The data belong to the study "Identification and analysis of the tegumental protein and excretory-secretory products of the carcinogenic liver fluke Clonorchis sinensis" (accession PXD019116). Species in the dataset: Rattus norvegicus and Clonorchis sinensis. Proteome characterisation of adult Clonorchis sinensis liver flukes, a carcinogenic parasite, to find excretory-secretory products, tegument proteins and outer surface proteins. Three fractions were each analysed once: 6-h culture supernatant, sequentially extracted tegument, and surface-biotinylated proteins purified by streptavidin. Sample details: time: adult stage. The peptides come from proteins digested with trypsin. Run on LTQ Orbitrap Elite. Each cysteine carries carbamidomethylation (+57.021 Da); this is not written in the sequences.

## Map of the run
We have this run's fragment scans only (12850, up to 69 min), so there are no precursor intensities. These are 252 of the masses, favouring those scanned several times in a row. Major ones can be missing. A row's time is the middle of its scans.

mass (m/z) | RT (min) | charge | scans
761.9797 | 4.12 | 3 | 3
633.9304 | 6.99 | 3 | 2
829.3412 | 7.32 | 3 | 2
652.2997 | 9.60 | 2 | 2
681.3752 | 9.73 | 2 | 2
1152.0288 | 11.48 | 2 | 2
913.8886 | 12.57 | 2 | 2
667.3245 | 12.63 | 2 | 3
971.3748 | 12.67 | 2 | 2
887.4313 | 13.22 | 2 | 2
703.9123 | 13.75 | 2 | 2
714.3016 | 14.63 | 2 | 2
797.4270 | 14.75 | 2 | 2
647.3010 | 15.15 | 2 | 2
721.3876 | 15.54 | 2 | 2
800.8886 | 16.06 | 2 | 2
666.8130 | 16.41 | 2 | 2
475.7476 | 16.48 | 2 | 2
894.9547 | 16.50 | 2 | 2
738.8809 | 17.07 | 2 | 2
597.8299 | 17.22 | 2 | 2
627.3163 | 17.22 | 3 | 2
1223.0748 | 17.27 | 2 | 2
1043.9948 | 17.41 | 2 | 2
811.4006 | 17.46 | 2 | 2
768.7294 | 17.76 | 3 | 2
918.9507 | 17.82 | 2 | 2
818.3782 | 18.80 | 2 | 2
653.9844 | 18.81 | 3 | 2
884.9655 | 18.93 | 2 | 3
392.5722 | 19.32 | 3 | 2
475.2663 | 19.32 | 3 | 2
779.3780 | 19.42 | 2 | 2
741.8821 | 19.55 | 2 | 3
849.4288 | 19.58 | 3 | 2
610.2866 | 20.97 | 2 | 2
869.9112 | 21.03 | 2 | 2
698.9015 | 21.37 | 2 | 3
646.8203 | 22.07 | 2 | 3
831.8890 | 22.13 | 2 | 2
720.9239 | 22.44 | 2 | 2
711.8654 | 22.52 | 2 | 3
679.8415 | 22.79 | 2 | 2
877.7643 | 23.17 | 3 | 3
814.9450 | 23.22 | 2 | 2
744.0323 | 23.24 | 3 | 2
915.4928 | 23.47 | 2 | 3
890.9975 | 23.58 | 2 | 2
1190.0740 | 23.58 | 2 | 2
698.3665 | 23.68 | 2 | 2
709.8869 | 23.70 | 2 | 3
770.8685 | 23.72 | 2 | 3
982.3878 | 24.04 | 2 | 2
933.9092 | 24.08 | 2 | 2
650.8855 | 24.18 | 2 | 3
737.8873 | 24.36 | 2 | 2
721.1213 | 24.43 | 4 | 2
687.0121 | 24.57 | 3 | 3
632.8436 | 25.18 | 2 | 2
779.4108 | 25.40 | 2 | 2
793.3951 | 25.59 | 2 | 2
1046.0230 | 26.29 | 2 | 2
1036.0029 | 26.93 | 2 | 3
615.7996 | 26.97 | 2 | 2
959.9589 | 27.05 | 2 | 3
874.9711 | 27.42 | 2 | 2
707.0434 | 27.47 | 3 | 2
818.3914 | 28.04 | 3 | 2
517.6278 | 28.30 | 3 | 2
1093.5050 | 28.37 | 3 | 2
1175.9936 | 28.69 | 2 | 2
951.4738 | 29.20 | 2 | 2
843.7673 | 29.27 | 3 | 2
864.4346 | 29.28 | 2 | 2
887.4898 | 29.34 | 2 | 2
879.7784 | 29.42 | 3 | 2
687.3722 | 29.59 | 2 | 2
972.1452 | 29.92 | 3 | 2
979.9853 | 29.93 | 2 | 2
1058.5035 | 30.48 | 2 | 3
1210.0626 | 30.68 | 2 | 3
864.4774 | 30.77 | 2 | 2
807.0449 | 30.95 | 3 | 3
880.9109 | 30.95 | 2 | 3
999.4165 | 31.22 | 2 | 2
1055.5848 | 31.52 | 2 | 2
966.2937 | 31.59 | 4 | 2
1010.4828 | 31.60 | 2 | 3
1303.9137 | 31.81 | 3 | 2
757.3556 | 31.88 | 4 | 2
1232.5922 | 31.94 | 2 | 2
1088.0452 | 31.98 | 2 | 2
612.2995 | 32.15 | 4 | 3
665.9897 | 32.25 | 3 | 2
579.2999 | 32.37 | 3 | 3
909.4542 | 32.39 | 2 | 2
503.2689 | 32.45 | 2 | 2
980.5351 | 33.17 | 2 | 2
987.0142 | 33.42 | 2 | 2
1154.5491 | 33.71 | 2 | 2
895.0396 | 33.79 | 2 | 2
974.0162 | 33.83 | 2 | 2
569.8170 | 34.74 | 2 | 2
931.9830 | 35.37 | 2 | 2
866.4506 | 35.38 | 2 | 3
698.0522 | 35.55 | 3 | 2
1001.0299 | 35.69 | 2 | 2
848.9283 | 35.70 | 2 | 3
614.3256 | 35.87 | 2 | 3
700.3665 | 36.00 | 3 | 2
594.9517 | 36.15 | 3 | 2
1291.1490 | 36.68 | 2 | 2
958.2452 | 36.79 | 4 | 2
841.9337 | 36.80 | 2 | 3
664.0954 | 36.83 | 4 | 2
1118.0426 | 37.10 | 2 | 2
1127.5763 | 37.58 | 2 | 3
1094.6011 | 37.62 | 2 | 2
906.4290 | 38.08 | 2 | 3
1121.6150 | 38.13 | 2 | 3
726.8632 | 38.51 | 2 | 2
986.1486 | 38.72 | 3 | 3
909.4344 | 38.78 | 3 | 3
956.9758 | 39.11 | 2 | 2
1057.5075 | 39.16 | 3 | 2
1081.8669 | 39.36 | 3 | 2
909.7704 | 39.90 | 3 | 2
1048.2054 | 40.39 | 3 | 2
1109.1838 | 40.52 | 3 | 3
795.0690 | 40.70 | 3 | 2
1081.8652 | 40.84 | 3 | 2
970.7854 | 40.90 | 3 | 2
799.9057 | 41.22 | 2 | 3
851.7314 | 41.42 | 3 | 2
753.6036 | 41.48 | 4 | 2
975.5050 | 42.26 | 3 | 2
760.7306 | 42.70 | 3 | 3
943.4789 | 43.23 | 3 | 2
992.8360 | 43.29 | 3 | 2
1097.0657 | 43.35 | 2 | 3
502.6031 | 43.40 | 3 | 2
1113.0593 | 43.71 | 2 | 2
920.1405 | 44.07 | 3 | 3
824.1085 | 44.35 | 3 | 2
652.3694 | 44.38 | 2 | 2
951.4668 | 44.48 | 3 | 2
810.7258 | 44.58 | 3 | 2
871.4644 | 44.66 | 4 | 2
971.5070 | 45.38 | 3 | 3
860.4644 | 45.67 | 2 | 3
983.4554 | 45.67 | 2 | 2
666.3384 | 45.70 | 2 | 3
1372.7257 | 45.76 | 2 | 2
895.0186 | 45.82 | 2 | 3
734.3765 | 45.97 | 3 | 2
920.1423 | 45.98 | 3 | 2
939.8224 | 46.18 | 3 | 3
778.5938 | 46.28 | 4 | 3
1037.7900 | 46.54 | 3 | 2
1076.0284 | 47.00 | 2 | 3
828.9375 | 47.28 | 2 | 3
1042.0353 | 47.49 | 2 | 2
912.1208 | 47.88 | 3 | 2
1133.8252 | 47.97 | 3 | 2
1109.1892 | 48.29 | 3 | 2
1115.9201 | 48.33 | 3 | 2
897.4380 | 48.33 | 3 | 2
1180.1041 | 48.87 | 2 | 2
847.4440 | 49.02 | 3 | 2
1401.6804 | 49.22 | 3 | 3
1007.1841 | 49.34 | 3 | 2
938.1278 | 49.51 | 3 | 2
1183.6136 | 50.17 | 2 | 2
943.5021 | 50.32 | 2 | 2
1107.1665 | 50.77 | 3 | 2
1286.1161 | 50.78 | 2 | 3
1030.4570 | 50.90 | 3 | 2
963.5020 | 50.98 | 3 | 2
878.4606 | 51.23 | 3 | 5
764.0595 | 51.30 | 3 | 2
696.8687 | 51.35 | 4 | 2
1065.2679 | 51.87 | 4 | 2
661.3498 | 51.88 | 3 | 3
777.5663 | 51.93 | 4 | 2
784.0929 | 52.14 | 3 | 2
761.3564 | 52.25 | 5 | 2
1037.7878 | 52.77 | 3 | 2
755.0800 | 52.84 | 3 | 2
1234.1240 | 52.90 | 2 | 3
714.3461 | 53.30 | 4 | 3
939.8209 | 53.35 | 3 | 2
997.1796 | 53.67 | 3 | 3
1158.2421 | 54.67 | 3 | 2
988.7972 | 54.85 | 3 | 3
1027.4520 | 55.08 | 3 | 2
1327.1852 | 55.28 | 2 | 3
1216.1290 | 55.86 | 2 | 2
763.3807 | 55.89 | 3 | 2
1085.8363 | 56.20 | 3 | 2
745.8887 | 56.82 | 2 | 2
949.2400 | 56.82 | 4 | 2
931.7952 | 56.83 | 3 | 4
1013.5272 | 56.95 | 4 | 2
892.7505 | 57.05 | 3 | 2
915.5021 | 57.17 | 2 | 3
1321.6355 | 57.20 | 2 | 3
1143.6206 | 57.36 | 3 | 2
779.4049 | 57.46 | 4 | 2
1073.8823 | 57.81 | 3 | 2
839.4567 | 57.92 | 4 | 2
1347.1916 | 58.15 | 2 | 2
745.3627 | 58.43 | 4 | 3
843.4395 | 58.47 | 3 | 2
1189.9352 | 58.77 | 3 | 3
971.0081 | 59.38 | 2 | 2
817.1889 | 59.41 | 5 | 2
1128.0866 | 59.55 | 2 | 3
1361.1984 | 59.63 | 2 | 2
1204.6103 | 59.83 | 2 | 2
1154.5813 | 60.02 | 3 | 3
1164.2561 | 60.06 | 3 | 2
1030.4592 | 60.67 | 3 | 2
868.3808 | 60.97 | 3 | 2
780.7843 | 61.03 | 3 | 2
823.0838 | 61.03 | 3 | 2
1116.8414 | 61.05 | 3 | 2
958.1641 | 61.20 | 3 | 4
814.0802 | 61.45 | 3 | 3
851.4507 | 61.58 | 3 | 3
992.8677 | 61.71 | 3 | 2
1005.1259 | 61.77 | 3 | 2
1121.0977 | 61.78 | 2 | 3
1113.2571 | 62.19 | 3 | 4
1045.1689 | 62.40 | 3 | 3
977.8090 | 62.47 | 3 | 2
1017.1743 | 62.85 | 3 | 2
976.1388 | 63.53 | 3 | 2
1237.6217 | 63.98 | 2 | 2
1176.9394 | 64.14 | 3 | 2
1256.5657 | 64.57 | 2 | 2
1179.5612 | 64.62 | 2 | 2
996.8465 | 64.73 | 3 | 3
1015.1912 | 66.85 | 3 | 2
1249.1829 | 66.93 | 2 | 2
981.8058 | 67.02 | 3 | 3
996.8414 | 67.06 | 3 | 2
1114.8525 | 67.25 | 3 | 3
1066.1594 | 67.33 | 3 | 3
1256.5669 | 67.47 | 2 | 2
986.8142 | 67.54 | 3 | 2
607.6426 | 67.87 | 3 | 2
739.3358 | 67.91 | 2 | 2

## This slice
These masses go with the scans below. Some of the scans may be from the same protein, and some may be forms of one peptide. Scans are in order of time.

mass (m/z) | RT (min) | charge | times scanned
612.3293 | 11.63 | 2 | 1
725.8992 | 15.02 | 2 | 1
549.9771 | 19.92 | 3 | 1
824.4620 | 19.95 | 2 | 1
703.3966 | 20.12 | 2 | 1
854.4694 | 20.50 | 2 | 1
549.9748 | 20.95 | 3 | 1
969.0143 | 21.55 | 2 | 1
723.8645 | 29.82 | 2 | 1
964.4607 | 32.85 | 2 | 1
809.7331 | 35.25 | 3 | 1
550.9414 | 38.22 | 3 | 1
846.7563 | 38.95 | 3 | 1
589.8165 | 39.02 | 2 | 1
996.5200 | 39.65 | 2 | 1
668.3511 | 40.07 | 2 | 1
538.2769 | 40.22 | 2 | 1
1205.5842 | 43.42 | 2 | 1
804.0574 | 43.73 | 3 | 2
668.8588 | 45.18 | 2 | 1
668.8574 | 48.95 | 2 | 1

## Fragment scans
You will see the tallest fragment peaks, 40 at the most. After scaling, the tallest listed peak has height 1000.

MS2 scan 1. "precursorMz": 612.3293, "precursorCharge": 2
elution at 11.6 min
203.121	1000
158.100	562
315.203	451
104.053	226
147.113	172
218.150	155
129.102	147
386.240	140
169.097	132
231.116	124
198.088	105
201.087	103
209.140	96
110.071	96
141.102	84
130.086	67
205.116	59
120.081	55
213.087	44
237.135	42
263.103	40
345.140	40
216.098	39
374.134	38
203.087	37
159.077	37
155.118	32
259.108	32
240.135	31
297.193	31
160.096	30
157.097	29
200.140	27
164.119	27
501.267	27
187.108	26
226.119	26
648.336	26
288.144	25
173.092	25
Sequence: not identified

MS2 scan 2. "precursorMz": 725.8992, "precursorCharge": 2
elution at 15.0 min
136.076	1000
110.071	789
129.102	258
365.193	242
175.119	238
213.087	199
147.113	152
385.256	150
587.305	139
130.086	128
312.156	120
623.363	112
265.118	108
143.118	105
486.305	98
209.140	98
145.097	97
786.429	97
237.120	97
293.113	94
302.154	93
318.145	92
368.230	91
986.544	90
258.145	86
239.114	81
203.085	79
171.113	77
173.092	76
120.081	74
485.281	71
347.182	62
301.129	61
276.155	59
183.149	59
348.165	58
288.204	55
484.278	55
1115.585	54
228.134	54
Sequence: LNHVAMVVPDVEK - fairly high
Source protein: Methylmalonyl-CoA epimerase, mitochondrial (CSKR_109248, A0A8T1M9W9)
Peak labels: imm(H) 110.071 | y1-H2O 129.102 | y1-NH3 130.086 | y1 147.113 | b2 228.134 | y2-H2O 258.145 | y2 276.155 | int(VAM) 302.154 | int(VPD) 312.156 | b3-H2O 347.182 | b3-NH3 348.165 | b3 365.193 | y5 587.305

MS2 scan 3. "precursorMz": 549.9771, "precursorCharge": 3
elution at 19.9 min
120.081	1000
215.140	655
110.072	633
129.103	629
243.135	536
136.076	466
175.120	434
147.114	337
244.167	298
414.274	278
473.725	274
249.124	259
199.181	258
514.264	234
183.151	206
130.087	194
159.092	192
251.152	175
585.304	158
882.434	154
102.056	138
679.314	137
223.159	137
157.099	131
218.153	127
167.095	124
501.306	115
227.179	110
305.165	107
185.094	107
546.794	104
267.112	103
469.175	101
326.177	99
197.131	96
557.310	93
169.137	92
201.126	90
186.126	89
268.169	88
Sequence: IELISPIDEHSPVAK - high
Source protein: Methylmalonyl-CoA epimerase, mitochondrial (CSKR_109248, A0A8T1M9W9)
Peak labels: imm(E) 102.056 | imm(H) 110.072 | y1-H2O 129.103 | y1-NH3 130.087 | y1 147.114 | y2-NH3 201.126 | a2 215.140 | y2 218.153 | b2 243.135 | y5++ 251.152 | int(PVA) 268.169 | y4 414.274 | y5 501.306 | y10++ 546.794 | y8 882.434

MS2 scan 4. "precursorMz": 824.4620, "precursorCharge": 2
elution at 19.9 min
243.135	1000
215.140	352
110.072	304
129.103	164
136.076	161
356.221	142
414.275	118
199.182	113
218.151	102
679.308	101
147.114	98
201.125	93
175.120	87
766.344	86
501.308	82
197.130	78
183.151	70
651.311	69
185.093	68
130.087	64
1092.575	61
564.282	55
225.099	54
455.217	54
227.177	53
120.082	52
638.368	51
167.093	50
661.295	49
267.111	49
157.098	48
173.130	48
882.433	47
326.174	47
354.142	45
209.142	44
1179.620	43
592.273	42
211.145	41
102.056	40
The same neutral mass as scan 3, in a different charge state and at about the same time. The peaks in common include scan 3's b2, y1, y2, y4, y5 and y8.
Sequence: IELISPIDEHSPVAK - high
Source protein: Methylmalonyl-CoA epimerase, mitochondrial (CSKR_109248, A0A8T1M9W9)
Peak labels: imm(E) 102.056 | imm(H) 110.072 | y1-H2O 129.103 | y1-NH3 130.087 | y1 147.114 | int(SP-CO) 157.098 | int(PI-CO) 183.151 | int(SP) 185.093 | int(PV) 197.130 | int(LI-CO) 199.182 | y2-NH3 201.125 | int(PI) 211.145 | a2 215.140 | y2 218.151 | int(HS) 225.099 | int(LI) 227.177 | b2 243.135 | int(EH) 267.111 | int(PID) 326.174 | int(EHS) 354.142 | b3 356.221 | y4 414.275 | int(PIDE) 455.217 | y5 501.308 | int(PIDEH) 592.273 | y6 638.368 | int(PIDEHS) 679.308 | y8 882.433 | y10 1092.575 | y11 1179.620

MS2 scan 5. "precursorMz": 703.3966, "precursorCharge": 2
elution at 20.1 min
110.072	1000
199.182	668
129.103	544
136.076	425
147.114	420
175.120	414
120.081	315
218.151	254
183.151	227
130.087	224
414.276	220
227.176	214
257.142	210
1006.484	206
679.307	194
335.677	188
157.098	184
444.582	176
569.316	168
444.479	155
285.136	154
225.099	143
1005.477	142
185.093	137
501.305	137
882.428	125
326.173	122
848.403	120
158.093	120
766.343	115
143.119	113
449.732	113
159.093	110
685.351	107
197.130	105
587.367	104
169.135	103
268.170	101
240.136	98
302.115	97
Relative to scan 4, this peptide measures about 242.13 Da lighter. The peaks in common include that scan's y1, y2, y4, y5 and y8.
Sequence: LISPIDEHSPVAK - high
Source protein: Methylmalonyl-CoA epimerase, mitochondrial (CSKR_109248, A0A8T1M9W9)
Peak labels: imm(H) 110.072 | y1-H2O 129.103 | y1-NH3 130.087 | y1 147.114 | a2 199.182 | y2 218.151 | b2 227.176 | int(PID) 326.173 | y4 414.276 | y5 501.305 | int(PIDEHS) 679.307 | y8 882.428

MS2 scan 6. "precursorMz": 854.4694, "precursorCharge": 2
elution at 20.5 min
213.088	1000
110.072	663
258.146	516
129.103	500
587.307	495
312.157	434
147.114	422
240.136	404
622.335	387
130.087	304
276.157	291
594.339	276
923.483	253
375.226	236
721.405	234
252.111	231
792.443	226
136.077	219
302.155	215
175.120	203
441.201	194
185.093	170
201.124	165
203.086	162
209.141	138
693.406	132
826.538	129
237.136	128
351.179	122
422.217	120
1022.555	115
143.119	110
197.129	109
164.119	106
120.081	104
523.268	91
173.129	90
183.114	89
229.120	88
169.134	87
Against scan 2, the neutral mass is about 257.14 Da heavier. The peaks in common include scan 2's y1, y2 and y5. Shifted by that mass: that scan's b3 to 622.335 (b6 here).
Sequence: VTGLNHVAMVVPDVEK - high
Source protein: Methylmalonyl-CoA epimerase, mitochondrial (CSKR_109248, A0A8T1M9W9)
Peak labels: imm(H) 110.072 | y1-H2O 129.103 | y1-NH3 130.087 | y1 147.114 | int(VP-CO) 169.134 | a2 173.129 | b2-H2O 183.114 | int(PD-CO) 185.093 | int(VP) 197.129 | b2 201.124 | int(AM) 203.086 | int(HV-CO) 209.141 | int(PD) 213.088 | int(VE) 229.120 | int(HV) 237.136 | b3-H2O 240.136 | int(NH) 252.111 | b3 258.146 | y2 276.157 | int(VAM) 302.155 | int(VPD) 312.157 | int(NHV) 351.179 | y3 375.226 | int(GLNH) 422.217 | int(PDVE) 441.201 | y5 587.307 | a6 594.339 | b6 622.335 | a7 693.406 | b7 721.405 | b8 792.443 | b9 923.483 | b10 1022.555

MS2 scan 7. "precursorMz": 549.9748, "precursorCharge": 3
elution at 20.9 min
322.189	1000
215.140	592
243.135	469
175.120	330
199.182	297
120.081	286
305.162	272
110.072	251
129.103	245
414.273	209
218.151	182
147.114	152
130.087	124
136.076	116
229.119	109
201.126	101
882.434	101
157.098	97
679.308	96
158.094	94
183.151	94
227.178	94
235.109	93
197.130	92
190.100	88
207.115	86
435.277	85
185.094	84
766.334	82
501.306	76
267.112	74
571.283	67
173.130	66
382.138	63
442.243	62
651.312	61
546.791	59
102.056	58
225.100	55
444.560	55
The same neutral mass as scan 4, at another charge. Recurring here: that scan's b2, y1, y2, y4, y5 and y8.
Sequence: IELISPIDEHSPVAK - high
Source protein: Methylmalonyl-CoA epimerase, mitochondrial (CSKR_109248, A0A8T1M9W9)
Peak labels: imm(E) 102.056 | imm(H) 110.072 | y1-H2O 129.103 | y1-NH3 130.087 | y1 147.114 | y2-NH3 201.126 | a2 215.140 | y2 218.151 | b2 243.135 | int(DEH) 382.138 | y4 414.273 | y5 501.306 | y10++ 546.791 | int(PIDEHS) 679.308 | y8 882.434

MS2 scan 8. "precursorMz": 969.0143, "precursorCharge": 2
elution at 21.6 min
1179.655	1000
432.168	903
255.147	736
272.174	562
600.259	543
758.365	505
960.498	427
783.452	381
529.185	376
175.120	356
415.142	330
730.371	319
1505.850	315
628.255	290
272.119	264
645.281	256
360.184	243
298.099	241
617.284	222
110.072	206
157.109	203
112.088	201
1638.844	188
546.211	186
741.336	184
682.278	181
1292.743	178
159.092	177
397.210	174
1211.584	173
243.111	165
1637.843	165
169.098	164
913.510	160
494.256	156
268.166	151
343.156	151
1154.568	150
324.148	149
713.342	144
Sequence: RCDNVIPAVEGIGGQVPR - fairly high
Source protein: phosphoenolpyruvate carboxykinase (GTP) (CLF_103490, H2KQ97)
Peak labels: imm(R-NH3) 112.088 | y1-H2O 157.109 | int(PA) 169.098 | y1 175.120 | int(GGQ) 243.111 | y2-NH3 255.147 | int(PAV) 268.166 | y2 272.174 | int(PAVE) 397.210 | b3-NH3 415.142 | b3 432.168 | b4-NH3 529.185 | b4 546.211 | a5 617.284 | b5-NH3 628.255 | b5 645.281 | a6 730.371 | b6-NH3 741.336 | b6 758.365 | y8 783.452 | parent-NH3++ 960.498 | b10 1154.568 | y12 1179.655 | b11 1211.584 | y13 1292.743 | y15 1505.850

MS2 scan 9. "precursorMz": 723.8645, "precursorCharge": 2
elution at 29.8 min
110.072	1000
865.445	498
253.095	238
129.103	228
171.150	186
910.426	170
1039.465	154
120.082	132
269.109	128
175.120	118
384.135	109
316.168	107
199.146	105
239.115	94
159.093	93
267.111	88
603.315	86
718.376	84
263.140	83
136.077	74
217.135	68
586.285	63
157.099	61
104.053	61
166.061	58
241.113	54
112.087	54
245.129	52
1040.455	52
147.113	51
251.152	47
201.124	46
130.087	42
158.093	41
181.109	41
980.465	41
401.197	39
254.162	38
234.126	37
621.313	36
Sequence: VVMHDPFAMRPF - medium
Source protein: phosphoenolpyruvate carboxykinase (GTP) (CLF_103490, H2KQ97), if the peptide is right
Peak labels: imm(M) 104.053 | imm(H) 110.072 | imm(R-NH3) 112.087 | imm(F) 120.082 | a2 171.150 | b2 199.146 | int(MH-CO) 241.113 | y2-H2O 245.129 | int(HD) 253.095 | int(RP) 254.162 | y2 263.140 | int(MH) 269.109 | int(PFA) 316.168 | int(MHD) 384.135 | y5 621.313 | y7 865.445 | y8 980.465

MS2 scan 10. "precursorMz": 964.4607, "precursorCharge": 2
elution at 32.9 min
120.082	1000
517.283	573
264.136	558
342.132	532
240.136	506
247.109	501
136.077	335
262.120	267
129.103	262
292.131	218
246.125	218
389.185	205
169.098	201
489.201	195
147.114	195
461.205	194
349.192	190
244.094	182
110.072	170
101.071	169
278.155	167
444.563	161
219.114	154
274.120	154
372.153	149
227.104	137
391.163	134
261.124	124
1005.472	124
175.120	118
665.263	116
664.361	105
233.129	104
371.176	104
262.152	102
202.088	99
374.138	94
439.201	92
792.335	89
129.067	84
Sequence: QYFNEQLPEDFPAAMK - high
Source protein: phosphoenolpyruvate carboxykinase (GTP) (CLF_103490, H2KQ97)
Peak labels: a1 101.071 | imm(F) 120.082 | y1-H2O 129.103 | imm(Y) 136.077 | y1 147.114 | int(PA) 169.098 | int(PE) 227.104 | int(PAA) 240.136 | int(NE) 244.094 | int(FN) 262.120 | a2 264.136 | b2-H2O 274.120 | y2 278.155 | b2 292.131 | int(PED) 342.132 | y3 349.192 | int(PAAM) 371.176 | int(NEQ) 372.153 | int(FNE) 391.163 | b3 439.201 | int(PEDF) 489.201 | y5 517.283 | b5-NH3 665.263 | b6-H2O 792.335 | y9 1005.472

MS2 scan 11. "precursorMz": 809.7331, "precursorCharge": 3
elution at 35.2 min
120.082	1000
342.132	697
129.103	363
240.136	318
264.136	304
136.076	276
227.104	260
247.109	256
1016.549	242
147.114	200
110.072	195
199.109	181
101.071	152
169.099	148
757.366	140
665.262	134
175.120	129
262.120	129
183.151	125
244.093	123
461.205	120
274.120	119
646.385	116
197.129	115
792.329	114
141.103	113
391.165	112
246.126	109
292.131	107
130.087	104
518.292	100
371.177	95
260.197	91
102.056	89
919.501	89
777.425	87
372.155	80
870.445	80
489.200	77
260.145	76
Against scan 10, the neutral mass is about 499.27 Da heavier. The peaks in common include scan 10's b2 and y1. Moved by the same mass: scan 10's y2 to 777.425 (y6 here), y5 to 1016.549 (y9 here).
Sequence: QYFNEQLPEDFPAAMKEELK - fairly high
Source protein: phosphoenolpyruvate carboxykinase (GTP) (CLF_103490, H2KQ97)
Peak labels: a1 101.071 | imm(E) 102.056 | imm(F) 120.082 | y1-H2O 129.103 | y1-NH3 130.087 | imm(Y) 136.076 | int(PA-CO) 141.103 | y1 147.114 | int(PA) 169.099 | int(PE-CO) 199.109 | int(PE) 227.104 | int(PAA) 240.136 | int(NE) 244.093 | int(MK) 260.145 | y2 260.197 | int(FN) 262.120 | a2 264.136 | b2-H2O 274.120 | b2 292.131 | int(PED) 342.132 | int(PAAM) 371.177 | int(NEQ) 372.155 | int(FNE) 391.165 | int(PEDF) 489.200 | y4 518.292 | y5 646.385 | b5-NH3 665.262 | y6 777.425 | b6-H2O 792.329 | y8 919.501 | y9 1016.549

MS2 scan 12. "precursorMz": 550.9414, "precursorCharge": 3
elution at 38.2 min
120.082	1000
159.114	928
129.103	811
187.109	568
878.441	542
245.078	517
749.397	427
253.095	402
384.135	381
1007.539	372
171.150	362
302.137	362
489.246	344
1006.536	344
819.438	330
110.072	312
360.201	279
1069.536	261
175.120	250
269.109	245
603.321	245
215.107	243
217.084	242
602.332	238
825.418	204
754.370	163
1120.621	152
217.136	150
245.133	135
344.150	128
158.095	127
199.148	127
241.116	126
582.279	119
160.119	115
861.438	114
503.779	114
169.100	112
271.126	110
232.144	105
Sequence: VVMHDPFAMRPFFG - medium
Source protein: phosphoenolpyruvate carboxykinase (GTP) (CLF_103490, H2KQ97), if the peptide is right
Peak labels: imm(H) 110.072 | imm(F) 120.082 | a2 171.150 | b2 199.148 | int(MHD) 384.135 | b5 582.279 | y6 754.370 | y7 825.418 | y9 1069.536

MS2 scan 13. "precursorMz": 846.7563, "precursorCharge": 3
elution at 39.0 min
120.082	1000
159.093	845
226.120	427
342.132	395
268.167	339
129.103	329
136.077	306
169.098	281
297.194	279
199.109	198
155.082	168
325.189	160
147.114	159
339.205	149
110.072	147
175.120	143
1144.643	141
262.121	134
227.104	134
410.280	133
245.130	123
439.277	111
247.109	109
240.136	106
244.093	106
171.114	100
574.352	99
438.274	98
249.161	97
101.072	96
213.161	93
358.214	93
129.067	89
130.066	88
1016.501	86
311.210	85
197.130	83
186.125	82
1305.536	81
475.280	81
Sequence: [-17.0265]-QYFNEQLPEDFPAAMKEELKK - low
Source protein: phosphoenolpyruvate carboxykinase (GTP) (CLF_103490, H2KQ97), if the peptide is right
Peak labels: imm(Q) 101.072 | imm(F) 120.082 | y1-H2O 129.103 | imm(Y) 136.077 | y1 147.114 | int(PAA) 240.136 | a2 247.109 | int(QLP) 339.205 | int(PED) 342.132 | y10 1144.643

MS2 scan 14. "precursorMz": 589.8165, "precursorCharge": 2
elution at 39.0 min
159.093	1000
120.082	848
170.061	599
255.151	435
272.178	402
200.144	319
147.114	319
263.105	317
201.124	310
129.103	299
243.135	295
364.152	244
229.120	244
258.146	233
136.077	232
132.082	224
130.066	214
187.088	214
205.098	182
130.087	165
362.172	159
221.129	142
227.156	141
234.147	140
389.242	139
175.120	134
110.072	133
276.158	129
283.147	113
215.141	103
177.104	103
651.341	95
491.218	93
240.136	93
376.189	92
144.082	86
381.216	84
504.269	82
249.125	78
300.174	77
Sequence: WLEVFDLEK - high
Source protein: Tegument antigen (CSKR_100323, A0A8T1MHY0)
Peak labels: imm(F) 120.082 | y1-H2O 129.103 | y1-NH3 130.087 | y1 147.114 | imm(W) 159.093 | y2-H2O 258.146 | a2 272.178 | y2 276.158 | b2 300.174 | int(VFD) 362.172 | int(EVF) 376.189 | y3 389.242 | int(EVFD) 491.218 | y4 504.269 | y5 651.341

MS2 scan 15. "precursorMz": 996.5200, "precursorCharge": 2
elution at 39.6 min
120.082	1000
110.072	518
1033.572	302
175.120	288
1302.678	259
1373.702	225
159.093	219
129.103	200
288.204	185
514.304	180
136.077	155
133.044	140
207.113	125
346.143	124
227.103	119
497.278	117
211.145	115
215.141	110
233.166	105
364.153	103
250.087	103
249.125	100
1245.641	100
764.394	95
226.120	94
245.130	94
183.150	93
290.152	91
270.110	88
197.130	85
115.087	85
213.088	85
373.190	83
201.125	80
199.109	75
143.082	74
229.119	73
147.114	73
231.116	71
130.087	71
Sequence: AAFTDIAGPDGVLSYPELR - high
Source protein: Calpain-B (CLF_102631, G7Y893)
Peak labels: a2 115.087 | imm(F) 120.082 | imm(Y) 136.077 | b2 143.082 | y1 175.120 | int(PE-CO) 199.109 | int(LS) 201.125 | int(PD) 213.088 | int(AGP) 226.120 | int(PE) 227.103 | int(DI) 229.119 | int(FT-H2O) 231.116 | int(FT) 249.125 | int(GPD) 270.110 | y2 288.204 | b3 290.152 | int(FTD-H2O) 346.143 | int(FTD) 364.153 | b4-H2O 373.190 | y4-NH3 497.278 | y4 514.304 | y6 764.394 | y9 1033.572 | y11 1245.641 | y12 1302.678 | y13 1373.702

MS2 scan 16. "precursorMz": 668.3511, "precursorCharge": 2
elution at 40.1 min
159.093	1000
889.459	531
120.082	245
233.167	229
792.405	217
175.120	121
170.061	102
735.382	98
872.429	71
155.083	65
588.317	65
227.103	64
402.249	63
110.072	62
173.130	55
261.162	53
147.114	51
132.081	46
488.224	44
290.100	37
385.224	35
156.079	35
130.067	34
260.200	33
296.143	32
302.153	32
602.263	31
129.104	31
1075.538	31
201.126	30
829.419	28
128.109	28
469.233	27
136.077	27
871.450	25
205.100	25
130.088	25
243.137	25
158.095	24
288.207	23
Sequence: FLWPGFGENLR - high
Source protein: phosphoenolpyruvate carboxykinase (GTP) (CLF_103490, H2KQ97)
Peak labels: imm(F) 120.082 | int(PG) 155.083 | y1-NH3 158.095 | imm(W) 159.093 | y1 175.120 | int(GF) 205.100 | a2 233.167 | b2 261.162 | y2 288.207 | int(PGF) 302.153 | y3-NH3 385.224 | y3 402.249 | y5 588.317 | int(PGFGEN) 602.263 | y6 735.382 | y7 792.405 | y8-H2O 871.450 | y8-NH3 872.429 | y8 889.459 | y9 1075.538

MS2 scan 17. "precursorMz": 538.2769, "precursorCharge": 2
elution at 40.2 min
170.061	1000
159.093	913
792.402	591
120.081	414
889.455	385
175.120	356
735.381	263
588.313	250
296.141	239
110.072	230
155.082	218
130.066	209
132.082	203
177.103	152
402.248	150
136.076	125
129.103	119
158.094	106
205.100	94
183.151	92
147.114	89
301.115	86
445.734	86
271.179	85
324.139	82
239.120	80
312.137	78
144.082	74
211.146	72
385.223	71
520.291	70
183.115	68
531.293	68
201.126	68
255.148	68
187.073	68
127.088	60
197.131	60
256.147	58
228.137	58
Relative to scan 16, the neutral mass is about 260.15 Da lighter. The peaks in common include scan 16's y1, y3, y5, y6, y7 and y8.
Sequence: WPGFGENLR - high
Source protein: phosphoenolpyruvate carboxykinase (GTP) (CLF_103490, H2KQ97)
Peak labels: imm(F) 120.081 | int(PG-CO) 127.088 | int(PG) 155.082 | y1-NH3 158.094 | imm(W) 159.093 | y1 175.120 | int(GF-CO) 177.103 | int(GE) 187.073 | int(GF) 205.100 | int(NL) 228.137 | a2 256.147 | y2-NH3 271.179 | int(GEN) 301.115 | y3-NH3 385.223 | y3 402.248 | y4 531.293 | y5 588.313 | y6 735.381 | y7 792.402 | y8 889.455

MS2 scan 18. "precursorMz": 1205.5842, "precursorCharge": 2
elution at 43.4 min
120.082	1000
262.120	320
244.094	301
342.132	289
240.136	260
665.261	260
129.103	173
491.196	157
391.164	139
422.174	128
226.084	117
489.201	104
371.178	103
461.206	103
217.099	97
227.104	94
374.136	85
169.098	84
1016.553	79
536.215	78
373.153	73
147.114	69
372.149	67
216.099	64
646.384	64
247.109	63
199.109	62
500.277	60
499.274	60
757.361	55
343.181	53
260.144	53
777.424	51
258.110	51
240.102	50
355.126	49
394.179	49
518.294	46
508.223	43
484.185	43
Against scan 11, the neutral mass is about 17.02 Da lighter. Shared peaks include that scan's y1, y5, y6 and y9.
Sequence: [-17.0265]-QYFNEQLPEDFPAAMKEELK - fairly high
Source protein: phosphoenolpyruvate carboxykinase (GTP) (CLF_103490, H2KQ97)
Peak labels: imm(F) 120.082 | y1-H2O 129.103 | y1 147.114 | int(PAA) 240.136 | a2 247.109 | int(PED) 342.132 | int(PAAM) 371.178 | int(FNE-H2O) 373.153 | int(FNE) 391.164 | a3 394.179 | b3 422.174 | int(PEDF) 489.201 | int(PAAMK) 499.274 | y4-H2O 500.277 | a4 508.223 | b4 536.215 | y5 646.384 | b5 665.261 | y6 777.424 | y9 1016.553

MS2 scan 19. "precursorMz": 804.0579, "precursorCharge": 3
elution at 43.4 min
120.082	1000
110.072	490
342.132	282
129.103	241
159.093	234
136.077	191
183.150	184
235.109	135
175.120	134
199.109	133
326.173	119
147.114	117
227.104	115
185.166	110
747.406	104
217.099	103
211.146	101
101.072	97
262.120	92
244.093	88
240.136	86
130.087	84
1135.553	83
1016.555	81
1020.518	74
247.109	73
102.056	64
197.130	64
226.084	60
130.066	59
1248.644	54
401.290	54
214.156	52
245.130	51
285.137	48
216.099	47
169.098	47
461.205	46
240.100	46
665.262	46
Same neutral mass as scan 18, at another charge and at about the same time. The peaks in common include scan 18's b5, y1 and y9.
Sequence: [-17.0265]-QYFNEQLPEDFPAAMKEELK - low
Source protein: phosphoenolpyruvate carboxykinase (GTP) (CLF_103490, H2KQ97), if the peptide is right
Peak labels: imm(Q) 101.072 | imm(E) 102.056 | imm(F) 120.082 | y1-H2O 129.103 | y1-NH3 130.087 | imm(Y) 136.077 | y1 147.114 | int(PAA) 240.136 | a2 247.109 | int(PED) 342.132 | b5 665.262 | y9 1016.555

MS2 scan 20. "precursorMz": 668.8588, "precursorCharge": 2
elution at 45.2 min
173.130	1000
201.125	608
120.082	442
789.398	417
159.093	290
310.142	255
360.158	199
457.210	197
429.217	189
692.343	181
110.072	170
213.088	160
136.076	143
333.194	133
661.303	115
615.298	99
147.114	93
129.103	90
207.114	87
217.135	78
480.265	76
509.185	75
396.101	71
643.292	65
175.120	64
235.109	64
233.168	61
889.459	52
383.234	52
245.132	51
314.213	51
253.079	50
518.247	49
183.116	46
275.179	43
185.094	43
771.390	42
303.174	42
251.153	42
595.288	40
Sequence: SLLSFPPDFWK - high
Source protein: phosphoenolpyruvate carboxykinase (GTP) (CLF_103490, H2KQ97)
Peak labels: imm(F) 120.082 | y1-H2O 129.103 | y1 147.114 | imm(W) 159.093 | a2 173.130 | b2-H2O 183.116 | int(PD-CO) 185.094 | b2 201.125 | int(SF-CO) 207.114 | int(PD) 213.088 | int(FP-CO) 217.135 | int(SF) 235.109 | int(FP) 245.132 | int(PPD) 310.142 | b3 314.213 | y2 333.194 | int(PDF) 360.158 | b4-H2O 383.234 | int(SFPP) 429.217 | int(FPPD) 457.210 | y3 480.265 | y4 595.288 | int(PPDFW) 643.292 | y5 692.343 | y6-H2O 771.390 | y6 789.398

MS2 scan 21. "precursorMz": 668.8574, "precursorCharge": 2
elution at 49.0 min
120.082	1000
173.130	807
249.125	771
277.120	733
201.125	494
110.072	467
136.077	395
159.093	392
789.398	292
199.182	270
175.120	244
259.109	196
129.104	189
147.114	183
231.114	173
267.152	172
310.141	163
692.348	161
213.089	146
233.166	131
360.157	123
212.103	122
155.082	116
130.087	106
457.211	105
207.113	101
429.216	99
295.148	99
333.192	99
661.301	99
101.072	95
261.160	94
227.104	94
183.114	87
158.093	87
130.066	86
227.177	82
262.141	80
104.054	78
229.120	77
The same precursor as scan 20, but 4 min later. Shared peaks include that scan's b2, y1, y2, y5 and y6.
Sequence: SLLSFPPDFWK - high
Source protein: phosphoenolpyruvate carboxykinase (GTP) (CLF_103490, H2KQ97)
Peak labels: imm(F) 120.082 | y1-H2O 129.104 | y1-NH3 130.087 | y1 147.114 | imm(W) 159.093 | a2 173.130 | b2-H2O 183.114 | b2 201.125 | int(PPD) 310.141 | y2 333.192 | int(PDF) 360.157 | int(SFPP) 429.216 | int(FPPD) 457.211 | y5 692.348 | y6 789.398

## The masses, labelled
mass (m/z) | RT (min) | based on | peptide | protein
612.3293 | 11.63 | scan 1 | unassigned | -
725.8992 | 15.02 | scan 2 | LNHVAMVVPDVEK | Methylmalonyl-CoA epimerase, mitochondrial (A0A8T1M9W9)
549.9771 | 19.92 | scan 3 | IELISPIDEHSPVAK | Methylmalonyl-CoA epimerase, mitochondrial (A0A8T1M9W9)
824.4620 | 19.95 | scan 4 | IELISPIDEHSPVAK | Methylmalonyl-CoA epimerase, mitochondrial (A0A8T1M9W9)
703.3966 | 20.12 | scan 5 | LISPIDEHSPVAK | Methylmalonyl-CoA epimerase, mitochondrial (A0A8T1M9W9)
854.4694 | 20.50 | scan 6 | VTGLNHVAMVVPDVEK | Methylmalonyl-CoA epimerase, mitochondrial (A0A8T1M9W9)
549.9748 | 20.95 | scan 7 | IELISPIDEHSPVAK | Methylmalonyl-CoA epimerase, mitochondrial (A0A8T1M9W9)
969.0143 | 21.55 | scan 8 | RCDNVIPAVEGIGGQVPR | phosphoenolpyruvate carboxykinase (GTP) (H2KQ97)
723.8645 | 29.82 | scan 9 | VVMHDPFAMRPF (uncertain) | phosphoenolpyruvate carboxykinase (GTP) (H2KQ97), if the peptide is right
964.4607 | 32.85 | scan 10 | QYFNEQLPEDFPAAMK | phosphoenolpyruvate carboxykinase (GTP) (H2KQ97)
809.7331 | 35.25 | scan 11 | QYFNEQLPEDFPAAMKEELK | phosphoenolpyruvate carboxykinase (GTP) (H2KQ97)
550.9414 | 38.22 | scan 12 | VVMHDPFAMRPFFG (uncertain) | phosphoenolpyruvate carboxykinase (GTP) (H2KQ97), if the peptide is right
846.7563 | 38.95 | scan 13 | [-17.0265]-QYFNEQLPEDFPAAMKEELKK (uncertain) | phosphoenolpyruvate carboxykinase (GTP) (H2KQ97), if the peptide is right
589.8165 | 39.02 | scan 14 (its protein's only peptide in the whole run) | WLEVFDLEK | Tegument antigen (A0A8T1MHY0) (rests on one peptide)
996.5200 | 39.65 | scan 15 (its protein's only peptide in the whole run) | AAFTDIAGPDGVLSYPELR | Calpain-B (G7Y893) (rests on one peptide)
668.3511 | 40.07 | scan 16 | FLWPGFGENLR | phosphoenolpyruvate carboxykinase (GTP) (H2KQ97)
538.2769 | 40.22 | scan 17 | WPGFGENLR | phosphoenolpyruvate carboxykinase (GTP) (H2KQ97)
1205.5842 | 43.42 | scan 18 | [-17.0265]-QYFNEQLPEDFPAAMKEELK | phosphoenolpyruvate carboxykinase (GTP) (H2KQ97)
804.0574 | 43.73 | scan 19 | [-17.0265]-QYFNEQLPEDFPAAMKEELK (uncertain) | phosphoenolpyruvate carboxykinase (GTP) (H2KQ97), if the peptide is right
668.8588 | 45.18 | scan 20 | SLLSFPPDFWK | phosphoenolpyruvate carboxykinase (GTP) (H2KQ97)
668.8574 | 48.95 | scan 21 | SLLSFPPDFWK | phosphoenolpyruvate carboxykinase (GTP) (H2KQ97)

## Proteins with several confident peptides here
- Scans 2, 3, 4, 5, 6 and 7: 4 peptides of Methylmalonyl-CoA epimerase, mitochondrial (CSKR_109248, A0A8T1M9W9). These scans cover residues 23-38 and 74-88 of its 127 residues.
- Scans 8, 10, 11, 16, 17, 18, 20 and 21: 6 peptides of phosphoenolpyruvate carboxykinase (GTP) (CLF_103490, H2KQ97). These scans cover residues 520-530, 538-555, 572-582 and 590-609 of its 618 residues. Scans 9, 12, 13 and 19 may belong here too.